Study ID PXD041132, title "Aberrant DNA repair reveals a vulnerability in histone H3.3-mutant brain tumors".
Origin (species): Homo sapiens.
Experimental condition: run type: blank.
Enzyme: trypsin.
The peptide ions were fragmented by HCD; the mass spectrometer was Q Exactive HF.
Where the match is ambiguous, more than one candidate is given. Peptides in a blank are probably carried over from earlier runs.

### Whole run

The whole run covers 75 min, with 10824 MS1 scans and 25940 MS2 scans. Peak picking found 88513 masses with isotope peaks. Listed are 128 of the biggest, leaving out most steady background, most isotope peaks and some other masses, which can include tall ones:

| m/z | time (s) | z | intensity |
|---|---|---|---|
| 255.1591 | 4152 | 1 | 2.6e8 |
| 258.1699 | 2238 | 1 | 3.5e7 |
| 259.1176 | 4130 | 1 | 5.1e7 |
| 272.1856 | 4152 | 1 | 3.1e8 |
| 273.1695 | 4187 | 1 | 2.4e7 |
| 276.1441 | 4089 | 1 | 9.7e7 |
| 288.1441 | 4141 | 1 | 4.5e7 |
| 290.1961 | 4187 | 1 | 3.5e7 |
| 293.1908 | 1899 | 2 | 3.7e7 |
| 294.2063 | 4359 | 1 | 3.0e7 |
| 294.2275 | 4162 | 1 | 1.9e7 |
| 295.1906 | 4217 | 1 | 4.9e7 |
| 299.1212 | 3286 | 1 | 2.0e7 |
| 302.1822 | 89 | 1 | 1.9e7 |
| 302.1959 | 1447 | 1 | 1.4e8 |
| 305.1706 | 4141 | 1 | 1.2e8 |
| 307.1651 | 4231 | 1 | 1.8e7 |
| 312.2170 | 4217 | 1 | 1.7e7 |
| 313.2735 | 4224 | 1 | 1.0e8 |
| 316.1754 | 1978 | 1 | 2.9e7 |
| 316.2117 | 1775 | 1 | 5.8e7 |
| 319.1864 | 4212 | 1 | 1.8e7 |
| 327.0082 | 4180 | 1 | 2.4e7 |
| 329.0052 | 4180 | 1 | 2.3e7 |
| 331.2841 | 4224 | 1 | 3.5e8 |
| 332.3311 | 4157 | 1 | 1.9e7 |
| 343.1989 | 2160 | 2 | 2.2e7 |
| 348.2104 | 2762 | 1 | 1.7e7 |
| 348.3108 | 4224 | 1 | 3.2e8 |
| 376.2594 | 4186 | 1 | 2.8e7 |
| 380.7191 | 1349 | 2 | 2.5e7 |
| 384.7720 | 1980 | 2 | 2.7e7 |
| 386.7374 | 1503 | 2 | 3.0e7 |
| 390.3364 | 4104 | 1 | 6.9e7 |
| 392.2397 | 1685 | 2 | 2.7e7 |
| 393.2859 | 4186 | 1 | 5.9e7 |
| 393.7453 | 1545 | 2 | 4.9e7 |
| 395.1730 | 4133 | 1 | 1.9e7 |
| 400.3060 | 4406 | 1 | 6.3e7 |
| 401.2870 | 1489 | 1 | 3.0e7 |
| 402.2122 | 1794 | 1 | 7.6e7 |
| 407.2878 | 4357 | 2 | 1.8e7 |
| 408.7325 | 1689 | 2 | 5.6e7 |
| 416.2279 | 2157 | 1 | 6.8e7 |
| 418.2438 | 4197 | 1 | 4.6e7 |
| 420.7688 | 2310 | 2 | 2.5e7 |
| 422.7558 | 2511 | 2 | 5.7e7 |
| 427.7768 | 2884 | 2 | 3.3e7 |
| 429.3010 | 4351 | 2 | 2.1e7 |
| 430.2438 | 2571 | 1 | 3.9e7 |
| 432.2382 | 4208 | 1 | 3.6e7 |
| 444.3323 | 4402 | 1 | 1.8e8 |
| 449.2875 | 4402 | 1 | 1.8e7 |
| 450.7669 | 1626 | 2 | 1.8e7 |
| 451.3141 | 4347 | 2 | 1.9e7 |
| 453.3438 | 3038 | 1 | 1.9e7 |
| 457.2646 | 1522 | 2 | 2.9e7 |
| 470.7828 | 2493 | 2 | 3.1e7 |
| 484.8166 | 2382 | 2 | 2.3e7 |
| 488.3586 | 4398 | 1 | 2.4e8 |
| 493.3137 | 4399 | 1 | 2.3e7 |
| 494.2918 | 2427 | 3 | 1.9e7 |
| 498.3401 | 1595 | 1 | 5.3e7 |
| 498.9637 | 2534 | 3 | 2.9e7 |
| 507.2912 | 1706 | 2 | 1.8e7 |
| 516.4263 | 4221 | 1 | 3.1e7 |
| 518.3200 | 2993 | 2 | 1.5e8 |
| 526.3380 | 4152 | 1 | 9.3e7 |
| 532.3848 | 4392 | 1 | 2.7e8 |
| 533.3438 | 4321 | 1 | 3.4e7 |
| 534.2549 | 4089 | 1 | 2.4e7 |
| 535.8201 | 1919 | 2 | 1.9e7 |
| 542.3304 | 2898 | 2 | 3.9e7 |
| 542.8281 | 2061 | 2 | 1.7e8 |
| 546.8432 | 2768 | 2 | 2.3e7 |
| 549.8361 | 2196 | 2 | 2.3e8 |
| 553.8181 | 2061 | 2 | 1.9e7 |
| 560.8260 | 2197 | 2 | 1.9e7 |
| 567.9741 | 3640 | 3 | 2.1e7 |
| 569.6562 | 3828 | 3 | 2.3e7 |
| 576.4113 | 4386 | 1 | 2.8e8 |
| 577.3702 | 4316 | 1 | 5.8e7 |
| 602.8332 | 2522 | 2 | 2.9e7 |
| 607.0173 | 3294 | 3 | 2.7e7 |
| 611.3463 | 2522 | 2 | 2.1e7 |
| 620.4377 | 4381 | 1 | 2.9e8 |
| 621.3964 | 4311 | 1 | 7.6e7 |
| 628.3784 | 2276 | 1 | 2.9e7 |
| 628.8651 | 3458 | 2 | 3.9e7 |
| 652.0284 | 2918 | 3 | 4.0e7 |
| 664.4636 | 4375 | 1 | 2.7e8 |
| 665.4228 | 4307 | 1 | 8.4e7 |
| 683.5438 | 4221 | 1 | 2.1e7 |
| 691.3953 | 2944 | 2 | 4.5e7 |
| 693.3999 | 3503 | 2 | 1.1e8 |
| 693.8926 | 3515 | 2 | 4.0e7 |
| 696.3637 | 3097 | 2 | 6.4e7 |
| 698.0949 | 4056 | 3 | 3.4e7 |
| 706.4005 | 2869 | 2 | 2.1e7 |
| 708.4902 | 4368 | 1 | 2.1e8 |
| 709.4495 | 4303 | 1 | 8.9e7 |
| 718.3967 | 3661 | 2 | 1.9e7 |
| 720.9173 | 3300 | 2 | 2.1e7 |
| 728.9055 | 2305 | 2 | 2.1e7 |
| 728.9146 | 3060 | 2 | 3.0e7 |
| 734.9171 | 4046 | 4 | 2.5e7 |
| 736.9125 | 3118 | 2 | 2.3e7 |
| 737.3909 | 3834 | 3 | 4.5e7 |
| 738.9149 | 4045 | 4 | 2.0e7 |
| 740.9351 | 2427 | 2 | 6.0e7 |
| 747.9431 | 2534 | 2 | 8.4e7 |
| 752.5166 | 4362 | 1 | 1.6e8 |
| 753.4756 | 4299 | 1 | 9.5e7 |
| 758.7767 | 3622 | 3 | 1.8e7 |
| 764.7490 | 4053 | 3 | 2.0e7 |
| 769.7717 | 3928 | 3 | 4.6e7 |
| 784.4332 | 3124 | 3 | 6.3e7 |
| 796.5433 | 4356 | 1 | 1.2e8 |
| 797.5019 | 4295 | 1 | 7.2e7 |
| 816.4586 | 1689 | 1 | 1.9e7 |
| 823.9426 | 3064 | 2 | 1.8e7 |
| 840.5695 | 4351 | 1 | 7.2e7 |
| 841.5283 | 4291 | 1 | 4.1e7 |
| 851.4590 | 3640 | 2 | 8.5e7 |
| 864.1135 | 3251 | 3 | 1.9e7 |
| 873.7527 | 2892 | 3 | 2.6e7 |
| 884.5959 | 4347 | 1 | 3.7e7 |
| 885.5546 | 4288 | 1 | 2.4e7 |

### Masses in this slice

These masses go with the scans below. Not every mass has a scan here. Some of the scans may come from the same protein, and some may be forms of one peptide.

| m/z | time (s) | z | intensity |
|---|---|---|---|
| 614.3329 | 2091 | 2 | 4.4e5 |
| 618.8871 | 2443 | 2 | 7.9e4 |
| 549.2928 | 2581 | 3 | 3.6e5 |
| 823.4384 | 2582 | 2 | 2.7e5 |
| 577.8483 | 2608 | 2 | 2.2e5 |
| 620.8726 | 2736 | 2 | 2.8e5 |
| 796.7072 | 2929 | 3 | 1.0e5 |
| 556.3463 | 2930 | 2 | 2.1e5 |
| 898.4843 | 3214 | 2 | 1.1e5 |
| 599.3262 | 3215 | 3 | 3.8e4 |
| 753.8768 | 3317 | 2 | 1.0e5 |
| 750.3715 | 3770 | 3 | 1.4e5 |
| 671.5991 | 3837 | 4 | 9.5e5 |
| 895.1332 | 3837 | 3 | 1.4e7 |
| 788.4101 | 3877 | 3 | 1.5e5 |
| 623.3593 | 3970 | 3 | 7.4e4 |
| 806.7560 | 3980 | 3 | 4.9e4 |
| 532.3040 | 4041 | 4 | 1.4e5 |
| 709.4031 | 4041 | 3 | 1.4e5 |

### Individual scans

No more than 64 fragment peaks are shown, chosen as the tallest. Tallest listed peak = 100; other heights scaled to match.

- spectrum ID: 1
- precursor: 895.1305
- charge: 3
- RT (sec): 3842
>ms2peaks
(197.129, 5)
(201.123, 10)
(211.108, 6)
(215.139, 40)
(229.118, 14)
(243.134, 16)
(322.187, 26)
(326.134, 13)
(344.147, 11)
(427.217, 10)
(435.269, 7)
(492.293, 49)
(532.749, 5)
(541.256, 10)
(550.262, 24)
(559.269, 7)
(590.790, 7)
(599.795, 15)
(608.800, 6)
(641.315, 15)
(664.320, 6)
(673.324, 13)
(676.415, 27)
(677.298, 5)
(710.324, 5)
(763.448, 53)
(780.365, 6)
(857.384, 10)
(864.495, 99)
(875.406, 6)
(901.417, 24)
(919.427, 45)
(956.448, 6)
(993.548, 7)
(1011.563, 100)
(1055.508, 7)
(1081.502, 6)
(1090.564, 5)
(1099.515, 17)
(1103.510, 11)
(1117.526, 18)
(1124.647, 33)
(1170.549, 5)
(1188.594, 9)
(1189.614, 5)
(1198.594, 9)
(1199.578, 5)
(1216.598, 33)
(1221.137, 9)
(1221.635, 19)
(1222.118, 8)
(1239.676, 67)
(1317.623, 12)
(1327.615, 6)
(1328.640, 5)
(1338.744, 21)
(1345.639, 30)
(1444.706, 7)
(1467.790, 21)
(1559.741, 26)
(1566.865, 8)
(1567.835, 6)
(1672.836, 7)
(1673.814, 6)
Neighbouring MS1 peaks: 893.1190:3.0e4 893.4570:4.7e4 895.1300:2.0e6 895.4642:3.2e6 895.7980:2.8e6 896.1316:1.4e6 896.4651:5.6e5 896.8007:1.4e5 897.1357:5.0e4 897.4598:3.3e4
Assignments: 322.187: y2+ +FR; 435.269: y3+ +L; 492.293: y4+ +G; 676.415: y5+ +K[+56.0262]; 763.448: y6+ +S; 864.495: y7+ +T; 1011.563: y8+ +F; 1124.647: y9+ +L; 1239.676: y10+ +D; 1338.744: y11+ +V; 1467.790: y12+ +E; 1566.865: y13+ +V; 1221.137: y21++; 243.134: b2+ +EI; 919.427: b8+; 1117.526: b10+ +PT; 559.269: b10++; 1216.598: b11+ +V; 608.800: b11++; 1345.639: b12+ +E; 673.324: b12++; 1444.706: b13+ +V; 1559.741: b14+ +D; 780.365: b14++; 993.548: y8-H2O+; 901.417: b8-H2O+; 1099.515: b10-H2O+; 550.262: b10-H2O++; 1198.594: b11-H2O+; 1199.578: b11-NH3+; 599.795: b11-H2O++; 664.320: b12-H2O++; 215.139: a2+; 1188.594: a11+; 201.123: int(TV); 211.108: int(VE-H2O); 229.118: int(VE); 326.134: int(EVD-H2O); 344.147: int(EVD); 427.217: int(PTVE); 641.315: int(PTVEVD); 1221.635: y21++ 13C
Matches:
1) EIFDSRGNPTVEVDLFTSK[+56.0262]GLFR 90%
Source protein: Alpha-enolase (ENO1, P06733)

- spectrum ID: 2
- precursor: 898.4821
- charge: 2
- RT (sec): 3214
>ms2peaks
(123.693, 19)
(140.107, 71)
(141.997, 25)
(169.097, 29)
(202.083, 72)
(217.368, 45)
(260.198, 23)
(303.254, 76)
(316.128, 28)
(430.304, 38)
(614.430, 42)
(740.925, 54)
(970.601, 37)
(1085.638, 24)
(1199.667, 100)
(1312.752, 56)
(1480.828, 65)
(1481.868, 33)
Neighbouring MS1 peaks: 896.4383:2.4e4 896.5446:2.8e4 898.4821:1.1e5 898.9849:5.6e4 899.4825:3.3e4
Assignments: 260.198: y2+ +LK; 430.304: y4+ +GL; 614.430: y5+ +K[+56.0262]; 970.601: y8+ +NLE; 1085.638: y9+ +D; 1199.667: y10+ +N; 1312.752: y11+ +L; 1480.828: y13+ +PA; 740.925: y13++; 202.083: b2+ +NS; 316.128: b3+ +N; 169.097: int(PA)
Matches:
1) NSNPALNDNLEK[+56.0262]GLLK 90%
Source protein: Chloride intracellular channel protein 1 (CLIC1, O00299)

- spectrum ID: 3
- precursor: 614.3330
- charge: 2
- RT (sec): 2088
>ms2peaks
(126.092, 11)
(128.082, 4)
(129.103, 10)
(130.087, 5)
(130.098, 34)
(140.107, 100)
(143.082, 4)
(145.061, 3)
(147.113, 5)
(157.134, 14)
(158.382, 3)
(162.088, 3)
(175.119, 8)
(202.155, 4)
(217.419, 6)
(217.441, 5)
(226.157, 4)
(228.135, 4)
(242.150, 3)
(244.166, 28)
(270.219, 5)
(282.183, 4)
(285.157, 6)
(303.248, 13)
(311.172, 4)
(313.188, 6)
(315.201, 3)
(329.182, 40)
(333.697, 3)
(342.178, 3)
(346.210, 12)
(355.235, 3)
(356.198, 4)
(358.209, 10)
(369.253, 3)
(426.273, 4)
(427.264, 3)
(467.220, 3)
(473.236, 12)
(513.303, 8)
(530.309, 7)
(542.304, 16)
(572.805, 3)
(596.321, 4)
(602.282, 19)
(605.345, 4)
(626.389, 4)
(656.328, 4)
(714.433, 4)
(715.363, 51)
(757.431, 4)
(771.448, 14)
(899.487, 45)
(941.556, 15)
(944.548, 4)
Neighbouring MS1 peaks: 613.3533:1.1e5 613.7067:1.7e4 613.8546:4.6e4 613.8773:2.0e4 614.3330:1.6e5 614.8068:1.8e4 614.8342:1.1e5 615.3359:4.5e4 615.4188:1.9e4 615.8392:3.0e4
Assignments: 147.113: y1+ +K; 244.166: y2+ +P; 358.209: y3+ +N; 473.236: y4+ +D; 602.282: y5+ +E; 715.363: y6+ +L; 899.487: y7+ +K[+56.0262]; 542.304: y8++ +K[+56.0262]; 145.061: b2+ +SG; 329.182: b3+ +K[+56.0262]; 513.303: b4+ +K[+56.0262]; 626.389: b5+ +L; 129.103: y1-H2O+; 130.087: y1-NH3+; 226.157: y2-H2O+; 311.172: b3-H2O+; 242.150: int(GK[+56.0262]); 369.253: int(K[+56.0262]K[+56.0262]); 426.273: int(GK[+56.0262]K[+56.0262])
Matches:
1) SGK[+56.0262]K[+56.0262]LEDNPK 90%
Source protein: Elongation factor 1-alpha 2 (EEF1A2, Q05639)

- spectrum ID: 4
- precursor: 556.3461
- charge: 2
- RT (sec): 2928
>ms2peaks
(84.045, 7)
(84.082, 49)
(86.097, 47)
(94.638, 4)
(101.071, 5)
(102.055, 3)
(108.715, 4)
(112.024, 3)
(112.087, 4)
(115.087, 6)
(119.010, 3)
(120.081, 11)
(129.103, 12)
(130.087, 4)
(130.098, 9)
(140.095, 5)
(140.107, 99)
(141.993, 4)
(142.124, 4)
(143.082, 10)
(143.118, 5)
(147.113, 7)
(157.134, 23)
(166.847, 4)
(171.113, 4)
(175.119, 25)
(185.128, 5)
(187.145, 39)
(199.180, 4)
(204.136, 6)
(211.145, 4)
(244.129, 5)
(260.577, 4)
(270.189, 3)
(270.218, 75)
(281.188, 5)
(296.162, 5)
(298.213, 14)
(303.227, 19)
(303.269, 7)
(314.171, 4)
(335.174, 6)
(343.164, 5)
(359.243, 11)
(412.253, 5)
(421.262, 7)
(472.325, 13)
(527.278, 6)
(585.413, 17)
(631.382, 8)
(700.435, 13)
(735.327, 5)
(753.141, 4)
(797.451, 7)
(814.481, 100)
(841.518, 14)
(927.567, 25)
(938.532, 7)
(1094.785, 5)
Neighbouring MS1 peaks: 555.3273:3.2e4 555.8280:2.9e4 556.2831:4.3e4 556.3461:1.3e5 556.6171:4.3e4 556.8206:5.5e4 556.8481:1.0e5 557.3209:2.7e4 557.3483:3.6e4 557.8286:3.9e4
Assignments: 175.119: y1+ +R; 359.243: y2+ +K[+56.0262]; 472.325: y3+ +I; 585.413: y4+ +L; 700.435: y5+ +D; 814.481: y6+ +N; 927.567: y7+ +L; 298.213: b2+ +K[+56.0262]L; 412.253: b3+ +N; 527.278: b4+ +D; 797.451: y6-NH3+; 281.188: b2-NH3+; 157.134: a1+; 270.218: a2+; 343.164: int(LND); 86.097: imm L/I; 112.087: imm R-NH3
Matches:
1) K[+56.0262]LNDLIK[+56.0262]R 85%
Source protein: EH domain-containing protein 4 (EHD4, Q9H223) (or a close relative)

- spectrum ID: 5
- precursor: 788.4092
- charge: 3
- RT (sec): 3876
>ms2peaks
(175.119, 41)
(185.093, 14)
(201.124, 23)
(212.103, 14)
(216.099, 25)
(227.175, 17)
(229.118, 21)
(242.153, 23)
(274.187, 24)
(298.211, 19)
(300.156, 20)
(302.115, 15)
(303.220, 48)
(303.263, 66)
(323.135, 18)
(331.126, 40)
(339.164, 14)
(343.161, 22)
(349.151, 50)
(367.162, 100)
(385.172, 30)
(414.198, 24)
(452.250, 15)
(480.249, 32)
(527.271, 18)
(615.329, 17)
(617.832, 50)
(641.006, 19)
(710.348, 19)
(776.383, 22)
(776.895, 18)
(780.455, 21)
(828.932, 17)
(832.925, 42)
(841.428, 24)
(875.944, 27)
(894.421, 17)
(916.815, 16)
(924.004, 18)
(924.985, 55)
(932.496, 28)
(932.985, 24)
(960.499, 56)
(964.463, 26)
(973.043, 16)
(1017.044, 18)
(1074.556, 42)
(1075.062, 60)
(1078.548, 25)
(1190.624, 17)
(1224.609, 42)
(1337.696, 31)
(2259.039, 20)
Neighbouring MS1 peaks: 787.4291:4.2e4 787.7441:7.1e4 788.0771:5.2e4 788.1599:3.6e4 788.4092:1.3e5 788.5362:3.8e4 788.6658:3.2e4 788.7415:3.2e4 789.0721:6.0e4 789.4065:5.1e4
Assignments: 175.119: y1+ +R; 894.421: y7+; 617.832: y10++ +IRA; 776.383: y13++ +MAD; 832.925: y14++ +I; 924.985: y15++ +K[+56.0262]; 960.499: y16++ +A; 1017.044: y17++ +L; 1074.556: y18++ +D; 216.099: b2+ +SQ; 331.126: b3+ +D; 300.156: int(DLA); 1075.062: y18++ 13C
Matches:
1) SQDLAK[+56.0262]IMADIRAQYDELAR 40%
Source protein: Keratin, type I cytoskeletal 18 (KRT18, P05783) (or a close relative), if the peptide is right

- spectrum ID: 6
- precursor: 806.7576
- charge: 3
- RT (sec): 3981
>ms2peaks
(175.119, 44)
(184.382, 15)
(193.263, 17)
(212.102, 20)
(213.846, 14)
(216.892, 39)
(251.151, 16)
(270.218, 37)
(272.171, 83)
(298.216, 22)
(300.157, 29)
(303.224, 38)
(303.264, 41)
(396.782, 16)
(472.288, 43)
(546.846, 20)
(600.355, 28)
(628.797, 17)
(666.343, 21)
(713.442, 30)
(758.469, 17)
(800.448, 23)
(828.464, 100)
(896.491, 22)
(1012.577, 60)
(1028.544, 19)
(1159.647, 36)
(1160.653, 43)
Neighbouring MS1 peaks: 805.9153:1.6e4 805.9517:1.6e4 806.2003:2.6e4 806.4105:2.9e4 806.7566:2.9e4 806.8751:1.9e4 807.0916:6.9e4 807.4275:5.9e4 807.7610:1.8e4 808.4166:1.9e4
Assignments: 175.119: y1+ +R; 272.171: y2+ +P; 472.288: y4+ +SL; 600.355: y5+ +Q; 713.442: y6+ +I; 828.464: y7+ +D; 1012.577: y8+ +K[+56.0262]; 1159.647: y9+ +F; 298.216: b2+ +K[+56.0262]L; 270.218: a2+; 300.157: int(K[+56.0262]D); 1160.653: y9+ 13C
Matches:
1) K[+56.0262]LFEAEEQDLFK[+56.0262]DIQSLPR 65%
2) [+56.0262]-KLFEAEEQDLFK[+56.0262]DIQSLPR 25%
Source protein: EH domain-containing protein 1 (EHD1, Q9H4M9)

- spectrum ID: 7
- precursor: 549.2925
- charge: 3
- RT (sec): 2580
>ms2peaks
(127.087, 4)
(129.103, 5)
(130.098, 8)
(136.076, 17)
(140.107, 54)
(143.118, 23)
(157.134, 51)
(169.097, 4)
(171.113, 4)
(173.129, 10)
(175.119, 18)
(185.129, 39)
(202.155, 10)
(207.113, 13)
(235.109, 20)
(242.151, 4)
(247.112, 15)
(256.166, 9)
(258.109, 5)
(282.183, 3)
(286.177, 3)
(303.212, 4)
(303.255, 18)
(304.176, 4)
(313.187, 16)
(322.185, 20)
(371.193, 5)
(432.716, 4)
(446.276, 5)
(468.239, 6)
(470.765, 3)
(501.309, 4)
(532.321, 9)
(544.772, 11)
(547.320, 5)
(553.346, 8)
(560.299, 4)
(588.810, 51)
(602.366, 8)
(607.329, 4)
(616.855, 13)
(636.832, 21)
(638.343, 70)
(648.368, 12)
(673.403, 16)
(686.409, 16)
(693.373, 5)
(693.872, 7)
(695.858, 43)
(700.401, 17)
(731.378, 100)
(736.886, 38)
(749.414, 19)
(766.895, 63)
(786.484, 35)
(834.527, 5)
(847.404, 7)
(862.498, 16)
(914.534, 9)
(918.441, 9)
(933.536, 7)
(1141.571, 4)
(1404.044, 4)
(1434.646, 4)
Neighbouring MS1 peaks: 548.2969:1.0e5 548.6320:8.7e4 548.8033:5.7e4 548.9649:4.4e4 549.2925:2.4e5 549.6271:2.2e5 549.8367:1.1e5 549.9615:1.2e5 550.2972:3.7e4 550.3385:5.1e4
Assignments: 175.119: y1+ +R; 322.185: y2+ +F; 607.329: y4+ +RE; 432.716: y7++ +GAE; 468.239: y8++ +A; 560.299: y9++ +K[+56.0262]; 588.810: y10++ +G; 638.343: y11++ +V; 695.858: y12++ +D; 731.378: y13++ +A; 766.895: y14++ +A; 185.129: b2+ +LA; 256.166: b3+ +A; 371.193: b4+ +D; 304.176: y2-H2O+; 847.404: y7-NH3+; 918.441: y8-NH3+; 157.134: a2+; 242.151: int(GK[+56.0262]); 258.109: int(AAD); 313.187: int(GK[+56.0262]A)
Matches:
1) LAADVGK[+56.0262]AGAEREFR 90%
Source protein: ADP/ATP translocase 2 (SLC25A5, P05141)

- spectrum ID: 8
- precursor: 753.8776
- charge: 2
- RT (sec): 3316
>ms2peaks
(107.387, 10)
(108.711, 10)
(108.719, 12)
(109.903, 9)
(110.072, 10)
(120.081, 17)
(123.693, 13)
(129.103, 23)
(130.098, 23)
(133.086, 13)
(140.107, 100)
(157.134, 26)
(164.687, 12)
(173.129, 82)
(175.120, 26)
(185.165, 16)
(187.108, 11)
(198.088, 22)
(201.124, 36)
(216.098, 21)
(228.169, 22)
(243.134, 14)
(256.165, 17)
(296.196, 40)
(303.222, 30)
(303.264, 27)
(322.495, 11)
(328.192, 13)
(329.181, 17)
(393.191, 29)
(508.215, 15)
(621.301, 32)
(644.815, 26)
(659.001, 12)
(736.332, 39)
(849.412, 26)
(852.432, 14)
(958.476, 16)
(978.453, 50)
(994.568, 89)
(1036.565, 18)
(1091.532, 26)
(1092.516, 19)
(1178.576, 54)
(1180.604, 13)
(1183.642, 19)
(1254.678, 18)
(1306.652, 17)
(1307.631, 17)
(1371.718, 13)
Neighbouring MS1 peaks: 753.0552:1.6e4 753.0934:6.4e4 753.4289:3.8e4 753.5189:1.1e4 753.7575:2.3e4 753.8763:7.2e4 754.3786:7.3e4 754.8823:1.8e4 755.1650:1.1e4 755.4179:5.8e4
Assignments: 175.120: y1+ +R; 393.191: y3+ +SM; 508.215: y4+ +D; 621.301: y5+ +L; 736.332: y6+ +D; 849.412: y7+ +I; 978.453: y8+ +E; 1091.532: y9+ +L; 1178.576: y10+ +S; 1306.652: y11+ +Q; 201.124: b2+ +TV; 329.181: b3+ +Q; 644.815: y11-H2O++; 173.129: a2+
Matches:
1) TVQSLEIDLDSMR 99%
Source protein: Keratin, type I cytoskeletal 18 (KRT18, P05783) (or a close relative)

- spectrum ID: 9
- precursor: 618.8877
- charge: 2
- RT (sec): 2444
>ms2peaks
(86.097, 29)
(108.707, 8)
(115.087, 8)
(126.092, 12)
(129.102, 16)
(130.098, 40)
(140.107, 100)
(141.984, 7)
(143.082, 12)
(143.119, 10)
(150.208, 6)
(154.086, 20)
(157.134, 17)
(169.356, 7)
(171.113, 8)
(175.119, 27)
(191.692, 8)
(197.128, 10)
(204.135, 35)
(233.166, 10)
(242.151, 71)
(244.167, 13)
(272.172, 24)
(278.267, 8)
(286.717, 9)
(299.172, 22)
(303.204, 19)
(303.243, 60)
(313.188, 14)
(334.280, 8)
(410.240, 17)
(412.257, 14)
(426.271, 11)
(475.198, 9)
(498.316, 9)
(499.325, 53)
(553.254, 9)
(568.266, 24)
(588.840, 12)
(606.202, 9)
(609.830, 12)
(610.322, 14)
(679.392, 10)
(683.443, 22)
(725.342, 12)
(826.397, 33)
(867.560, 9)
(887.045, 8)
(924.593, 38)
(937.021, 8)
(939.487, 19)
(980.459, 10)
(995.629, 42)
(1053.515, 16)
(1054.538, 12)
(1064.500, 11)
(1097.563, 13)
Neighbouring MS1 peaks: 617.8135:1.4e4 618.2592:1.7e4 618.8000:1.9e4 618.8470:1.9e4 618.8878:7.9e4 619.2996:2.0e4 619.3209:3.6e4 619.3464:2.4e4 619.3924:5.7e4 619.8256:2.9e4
Assignments: 204.135: y2+ +GK; 303.204: y3+ +V; 499.325: y5+ +PV; 683.443: y6+ +K[+56.0262]; 867.560: y7+ +K[+56.0262]; 924.593: y8+ +G; 995.629: y9+ +A; 498.316: y9++; 143.082: b2+ +AA; 242.151: b3+ +V; 313.188: b4+ +A; 129.102: y1-H2O+; 115.087: a2+; 299.172: int(AVAG); 412.257: int(VAGK[+56.0262]); 426.271: int(GK[+56.0262]K[+56.0262])
Matches:
1) AAVAGK[+56.0262]K[+56.0262]PVVGK 90%
Source protein: Large ribosomal subunit protein uL4 (RPL4, P36578)

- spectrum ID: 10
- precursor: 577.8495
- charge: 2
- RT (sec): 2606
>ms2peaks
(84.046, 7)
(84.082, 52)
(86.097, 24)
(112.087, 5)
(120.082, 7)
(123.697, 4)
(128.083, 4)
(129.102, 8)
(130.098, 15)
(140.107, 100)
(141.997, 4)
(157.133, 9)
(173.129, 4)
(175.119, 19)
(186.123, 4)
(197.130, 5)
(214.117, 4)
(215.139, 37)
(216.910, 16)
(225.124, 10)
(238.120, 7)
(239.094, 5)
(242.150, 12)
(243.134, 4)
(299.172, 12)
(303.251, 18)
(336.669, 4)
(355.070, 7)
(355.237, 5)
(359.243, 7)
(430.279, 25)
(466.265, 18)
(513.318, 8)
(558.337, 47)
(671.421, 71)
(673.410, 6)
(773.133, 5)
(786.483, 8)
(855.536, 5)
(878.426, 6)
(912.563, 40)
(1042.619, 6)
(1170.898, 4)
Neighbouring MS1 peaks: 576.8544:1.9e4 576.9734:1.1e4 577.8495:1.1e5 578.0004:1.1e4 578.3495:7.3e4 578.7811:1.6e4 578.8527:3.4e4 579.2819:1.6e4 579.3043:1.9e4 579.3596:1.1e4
Assignments: 175.119: y1+ +R; 359.243: y2+ +K[+56.0262]; 430.279: y3+ +A; 558.337: y4+ +Q; 671.421: y5+ +L; 855.536: y6+ +K[+56.0262]; 912.563: y7+ +G; 243.134: b2+ +EL; 225.124: b2-H2O+; 466.265: b4-H2O+; 215.139: a2+; 242.150: int(GK[+56.0262]); 355.237: int(LGK[+56.0262]); 84.046: imm E-H2O; 86.097: imm L/I; 112.087: imm R-NH3
Matches:
1) ELGK[+56.0262]LQAK[+56.0262]R 90%
Source protein: Valine--tRNA ligase (VARS1, P26640)

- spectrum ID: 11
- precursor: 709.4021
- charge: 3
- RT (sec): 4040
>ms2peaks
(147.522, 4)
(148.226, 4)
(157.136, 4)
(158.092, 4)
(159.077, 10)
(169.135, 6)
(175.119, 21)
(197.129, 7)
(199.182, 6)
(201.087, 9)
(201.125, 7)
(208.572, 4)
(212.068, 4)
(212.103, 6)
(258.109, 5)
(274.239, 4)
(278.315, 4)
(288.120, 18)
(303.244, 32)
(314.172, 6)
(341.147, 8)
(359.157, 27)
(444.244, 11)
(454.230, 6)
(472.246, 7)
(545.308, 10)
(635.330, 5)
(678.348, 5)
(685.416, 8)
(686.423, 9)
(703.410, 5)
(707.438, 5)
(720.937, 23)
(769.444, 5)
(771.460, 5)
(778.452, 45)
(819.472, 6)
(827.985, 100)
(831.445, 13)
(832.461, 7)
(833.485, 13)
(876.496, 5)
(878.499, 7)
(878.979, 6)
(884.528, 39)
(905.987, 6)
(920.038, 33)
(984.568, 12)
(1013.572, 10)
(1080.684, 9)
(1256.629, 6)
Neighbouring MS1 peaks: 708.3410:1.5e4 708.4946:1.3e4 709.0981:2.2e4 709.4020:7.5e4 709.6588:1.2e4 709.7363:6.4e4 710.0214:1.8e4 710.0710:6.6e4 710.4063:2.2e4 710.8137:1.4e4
Assignments: 175.119: y1+ +R; 685.416: y12++; 720.937: y13++ +A; 778.452: y14++ +D; 827.985: y15++ +V; 884.528: y16++ +I; 920.038: y17++ +A; 984.568: y18++ +E; 159.077: b2+ +TG; 288.120: b3+ +E; 359.157: b4+ +A; 472.246: b5+ +I; 158.092: y1-NH3+; 769.444: y14-H2O++; 819.472: y15-NH3++; 341.147: b4-H2O+; 454.230: b5-H2O+; 444.244: a5+; 201.087: int(EA); 201.125: int(LS); 258.109: int(GEA); 314.172: int(EAI)
Matches:
1) TGEAIVDAALSALRQLVKDR 90%
Source protein: Protein disulfide-isomerase A6 (PDIA6, Q15084)

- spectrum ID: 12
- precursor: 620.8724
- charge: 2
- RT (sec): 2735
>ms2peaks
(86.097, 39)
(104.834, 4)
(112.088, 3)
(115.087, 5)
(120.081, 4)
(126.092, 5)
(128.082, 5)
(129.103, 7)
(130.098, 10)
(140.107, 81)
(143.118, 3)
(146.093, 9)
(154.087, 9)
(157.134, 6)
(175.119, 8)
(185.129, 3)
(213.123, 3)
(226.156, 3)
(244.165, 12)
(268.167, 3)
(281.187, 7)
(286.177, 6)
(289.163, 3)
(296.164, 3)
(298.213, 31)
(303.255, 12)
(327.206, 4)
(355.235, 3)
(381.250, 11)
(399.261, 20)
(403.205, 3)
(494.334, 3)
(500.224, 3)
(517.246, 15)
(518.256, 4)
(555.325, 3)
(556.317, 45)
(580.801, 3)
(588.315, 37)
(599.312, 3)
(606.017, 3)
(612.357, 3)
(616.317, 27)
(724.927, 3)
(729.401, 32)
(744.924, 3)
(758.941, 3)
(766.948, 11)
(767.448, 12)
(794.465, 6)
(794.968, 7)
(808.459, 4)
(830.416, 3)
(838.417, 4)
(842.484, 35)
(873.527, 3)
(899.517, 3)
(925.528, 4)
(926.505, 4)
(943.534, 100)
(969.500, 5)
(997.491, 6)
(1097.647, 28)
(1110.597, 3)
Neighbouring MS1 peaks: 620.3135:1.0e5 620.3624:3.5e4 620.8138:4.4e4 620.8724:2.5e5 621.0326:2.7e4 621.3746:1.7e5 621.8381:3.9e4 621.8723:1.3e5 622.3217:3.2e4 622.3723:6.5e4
Assignments: 175.119: y1+ +R; 289.163: y2+ +N; 403.205: y3+ +N; 517.246: y4+ +N; 616.317: y5+ +V; 729.401: y6+ +L; 842.484: y7+ +L; 943.534: y8+ +T; 298.213: b2+ +LK[+56.0262]; 399.261: b3+ +T; 500.224: y4-NH3+; 925.528: y8-H2O+; 926.505: y8-NH3+; 555.325: y9-H2O++; 281.187: b2-NH3+; 381.250: b3-H2O+; 494.334: b4-H2O+; 612.357: p-NH3++; 268.167: int(K[+56.0262]T-H2O); 286.177: int(K[+56.0262]T); 86.097: imm L/I; 112.088: imm R-NH3
Matches:
1) LK[+56.0262]TLLVNNNR 90%
Source protein: U2 small nuclear ribonucleoprotein A' (SNRPA1, P09661)

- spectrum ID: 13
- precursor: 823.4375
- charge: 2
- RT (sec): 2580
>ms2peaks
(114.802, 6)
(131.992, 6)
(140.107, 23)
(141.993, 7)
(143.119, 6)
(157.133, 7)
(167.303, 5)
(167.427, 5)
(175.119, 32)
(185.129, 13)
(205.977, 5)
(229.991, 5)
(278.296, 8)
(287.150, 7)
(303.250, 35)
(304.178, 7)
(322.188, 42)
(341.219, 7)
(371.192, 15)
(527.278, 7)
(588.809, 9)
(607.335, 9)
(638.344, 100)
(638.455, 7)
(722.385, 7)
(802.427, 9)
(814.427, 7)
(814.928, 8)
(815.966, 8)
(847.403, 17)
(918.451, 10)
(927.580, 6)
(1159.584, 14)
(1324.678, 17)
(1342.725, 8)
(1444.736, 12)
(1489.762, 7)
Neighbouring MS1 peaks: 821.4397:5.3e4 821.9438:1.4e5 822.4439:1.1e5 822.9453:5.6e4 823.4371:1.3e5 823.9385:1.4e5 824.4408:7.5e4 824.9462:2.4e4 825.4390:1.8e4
Same neutral mass as scan 7, at another charge and at about the same time. Recurring here: scan 7's b2+, b4+, y1+, y2+, y4+, y10++ and y11++.
Assignments: 175.119: y1+ +R; 322.188: y2+ +F; 607.335: y4+ +RE; 588.809: y10++; 638.344: y11++ +V; 185.129: b2+ +LA; 371.192: b4+ +AD; 527.278: b6+ +VG; 1324.678: b13+; 304.178: y2-H2O+; 847.403: y7-NH3+; 918.451: y8-NH3+; 1159.584: y10-NH3+; 1444.736: y13-NH3+; 157.133: a2+; 814.427: p-H2O++; 814.928: p-NH3++; 341.219: int(VGK[+56.0262])
Matches:
1) LAADVGK[+56.0262]AGAEREFR 90%
Source protein: ADP/ATP translocase 2 (SLC25A5, P05141)

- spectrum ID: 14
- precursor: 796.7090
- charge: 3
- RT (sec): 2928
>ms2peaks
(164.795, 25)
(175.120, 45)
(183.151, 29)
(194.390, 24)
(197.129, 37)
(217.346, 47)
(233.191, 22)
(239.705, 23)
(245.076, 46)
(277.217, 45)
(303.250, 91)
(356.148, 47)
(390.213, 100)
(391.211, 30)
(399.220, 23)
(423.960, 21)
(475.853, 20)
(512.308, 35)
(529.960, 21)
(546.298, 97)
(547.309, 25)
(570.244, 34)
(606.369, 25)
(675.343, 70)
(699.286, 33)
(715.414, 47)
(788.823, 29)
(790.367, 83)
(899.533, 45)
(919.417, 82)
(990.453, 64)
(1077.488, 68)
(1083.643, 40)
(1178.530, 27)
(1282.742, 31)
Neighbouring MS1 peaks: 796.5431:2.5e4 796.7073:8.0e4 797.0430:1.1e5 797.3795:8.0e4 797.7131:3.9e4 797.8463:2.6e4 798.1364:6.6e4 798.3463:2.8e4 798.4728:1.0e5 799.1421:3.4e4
Assignments: 175.120: y1+ +R; 390.213: y3+ +SQ; 546.298: y5+ +GV; 675.343: y6+ +E; 790.367: y7+ +D; 919.417: y8+ +E; 990.453: y9+ +A; 1077.488: y10+ +S; 1178.530: y11+ +T; 399.220: b4+; 512.308: b5+ +L; 197.129: b2-H2O+; 245.076: int(DE); 356.148: int(PEE); 570.244: int(PEEVD); 699.286: int(PEEVDE)
Matches:
1) LTSPLPEEVDETSAEDEGVSQR 99%
Source protein: Chloride intracellular channel protein 1 (CLIC1, O00299)

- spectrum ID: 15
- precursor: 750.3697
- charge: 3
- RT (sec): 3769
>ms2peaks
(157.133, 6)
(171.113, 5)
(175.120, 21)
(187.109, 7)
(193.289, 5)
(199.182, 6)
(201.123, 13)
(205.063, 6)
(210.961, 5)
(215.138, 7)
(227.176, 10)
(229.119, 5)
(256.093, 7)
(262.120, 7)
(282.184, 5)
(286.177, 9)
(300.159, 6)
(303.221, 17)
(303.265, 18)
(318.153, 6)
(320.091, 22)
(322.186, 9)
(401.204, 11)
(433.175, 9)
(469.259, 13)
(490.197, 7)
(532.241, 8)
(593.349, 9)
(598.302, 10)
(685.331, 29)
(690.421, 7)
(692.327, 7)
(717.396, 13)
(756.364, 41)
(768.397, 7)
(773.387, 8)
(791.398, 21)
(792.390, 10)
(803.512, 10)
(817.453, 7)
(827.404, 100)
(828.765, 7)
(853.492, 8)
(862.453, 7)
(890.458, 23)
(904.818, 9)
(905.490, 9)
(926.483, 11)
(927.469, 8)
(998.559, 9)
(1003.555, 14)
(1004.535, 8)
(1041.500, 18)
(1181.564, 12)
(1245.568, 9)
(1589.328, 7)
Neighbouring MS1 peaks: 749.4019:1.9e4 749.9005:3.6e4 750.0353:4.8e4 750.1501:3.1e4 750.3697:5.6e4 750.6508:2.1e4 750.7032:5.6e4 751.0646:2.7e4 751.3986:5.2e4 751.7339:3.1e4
Assignments: 175.120: y1+ +R; 322.186: y2+ +F; 469.259: y3+ +F; 598.302: y4+ +E; 685.331: y5+ +S; 756.364: y6+ +A; 827.404: y7+ +A; 926.483: y8+ +V; 1041.500: y9+ +D; 1245.568: y11+ +GM[+15.9949]; 692.327: b6+; 791.398: b7+ +V; 890.458: b8+ +V; 1003.555: b9+ +I; 1181.564: y11-CH4SO+; 862.453: y15-NH3++; 490.197: b5-H2O+; 773.387: b7-H2O+; 171.113: int(IG); 205.063: int(GM[+15.9949]); 300.159: int(DK[+56.0262]); 320.091: int(GM[+15.9949]D); 401.204: int(TDK[+56.0262]); 433.175: int(IGM[+15.9949]D)
Matches:
1) AGYTDK[+56.0262]VVIGM[+15.9949]DVAASEFFR isolated at M+1 90%
Source protein: Alpha-enolase (ENO1, P06733)

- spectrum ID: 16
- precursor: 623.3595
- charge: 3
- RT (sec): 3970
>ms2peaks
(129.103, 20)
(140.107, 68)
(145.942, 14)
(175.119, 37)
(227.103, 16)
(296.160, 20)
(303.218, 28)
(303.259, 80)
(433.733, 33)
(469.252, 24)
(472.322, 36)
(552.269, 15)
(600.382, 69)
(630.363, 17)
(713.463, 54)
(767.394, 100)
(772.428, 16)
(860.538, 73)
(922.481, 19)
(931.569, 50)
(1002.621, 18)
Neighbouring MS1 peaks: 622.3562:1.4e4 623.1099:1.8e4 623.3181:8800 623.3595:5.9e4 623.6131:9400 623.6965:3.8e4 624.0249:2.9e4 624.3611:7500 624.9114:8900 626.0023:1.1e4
Assignments: 175.119: y1+ +R; 472.322: y3+ +K[+56.0262]L; 600.382: y4+ +Q; 713.463: y5+ +L; 860.538: y6+ +F; 931.569: y7+ +A; 767.394: b6+; 433.733: b7++ +V; 469.252: b8++ +A; 296.160: b2-NH3+; 227.103: int(PE)
Matches:
1) QK[+56.0262]IDPEVAAFLQK[+56.0262]LR 85%
Source protein: Phosphomannomutase 1 (PMM1, Q92871)

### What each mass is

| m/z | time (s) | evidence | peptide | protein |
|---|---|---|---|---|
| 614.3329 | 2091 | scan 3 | SGK[+56.0262]K[+56.0262]LEDNPK | EEF1A2 |
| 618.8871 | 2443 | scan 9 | AAVAGK[+56.0262]K[+56.0262]PVVGK | RPL4 |
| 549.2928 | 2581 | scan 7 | LAADVGK[+56.0262]AGAEREFR | SLC25A5 |
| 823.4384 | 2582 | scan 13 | LAADVGK[+56.0262]AGAEREFR | SLC25A5 |
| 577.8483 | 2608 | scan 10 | ELGK[+56.0262]LQAK[+56.0262]R | VARS1 |
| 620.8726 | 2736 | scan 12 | LK[+56.0262]TLLVNNNR | SNRPA1 |
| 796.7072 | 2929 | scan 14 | LTSPLPEEVDETSAEDEGVSQR | CLIC1 |
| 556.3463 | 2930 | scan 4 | K[+56.0262]LNDLIK[+56.0262]R | EHD4 (or a close relative) |
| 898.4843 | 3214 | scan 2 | NSNPALNDNLEK[+56.0262]GLLK | CLIC1 |
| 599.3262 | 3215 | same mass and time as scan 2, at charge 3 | NSNPALNDNLEK[+56.0262]GLLK | CLIC1 |
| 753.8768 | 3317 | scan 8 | TVQSLEIDLDSMR | KRT18 (or a close relative) |
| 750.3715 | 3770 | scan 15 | AGYTDK[+56.0262]VVIGM[+15.9949]DVAASEFFR isolated at M+1 | ENO1 |
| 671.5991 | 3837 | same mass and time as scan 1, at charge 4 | EIFDSRGNPTVEVDLFTSK[+56.0262]GLFR | ENO1 |
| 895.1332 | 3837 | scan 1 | EIFDSRGNPTVEVDLFTSK[+56.0262]GLFR | ENO1 |
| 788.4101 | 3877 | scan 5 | SQDLAK[+56.0262]IMADIRAQYDELAR (only a guess) | KRT18 (or a close relative), if the peptide is right |
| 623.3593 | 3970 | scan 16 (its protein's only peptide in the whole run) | QK[+56.0262]IDPEVAAFLQK[+56.0262]LR | PMM1 (rests on one peptide) |
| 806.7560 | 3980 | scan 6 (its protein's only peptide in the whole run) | K[+56.0262]LFEAEEQDLFK[+56.0262]DIQSLPR (site uncertain) | EHD1 (rests on one peptide) |
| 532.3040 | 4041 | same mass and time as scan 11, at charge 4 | TGEAIVDAALSALRQLVKDR | PDIA6 |
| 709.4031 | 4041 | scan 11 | TGEAIVDAALSALRQLVKDR | PDIA6 |

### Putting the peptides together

- Scans 1 and 15: 2 peptides of Alpha-enolase (ENO1, P06733). These scans cover residues 10-32 and 234-253 of its 434 residues.
- Scans 2 and 14: 2 peptides of Chloride intracellular channel protein 1 (CLIC1, O00299). These scans cover residues 120-135 and 144-165 of its 241 residues.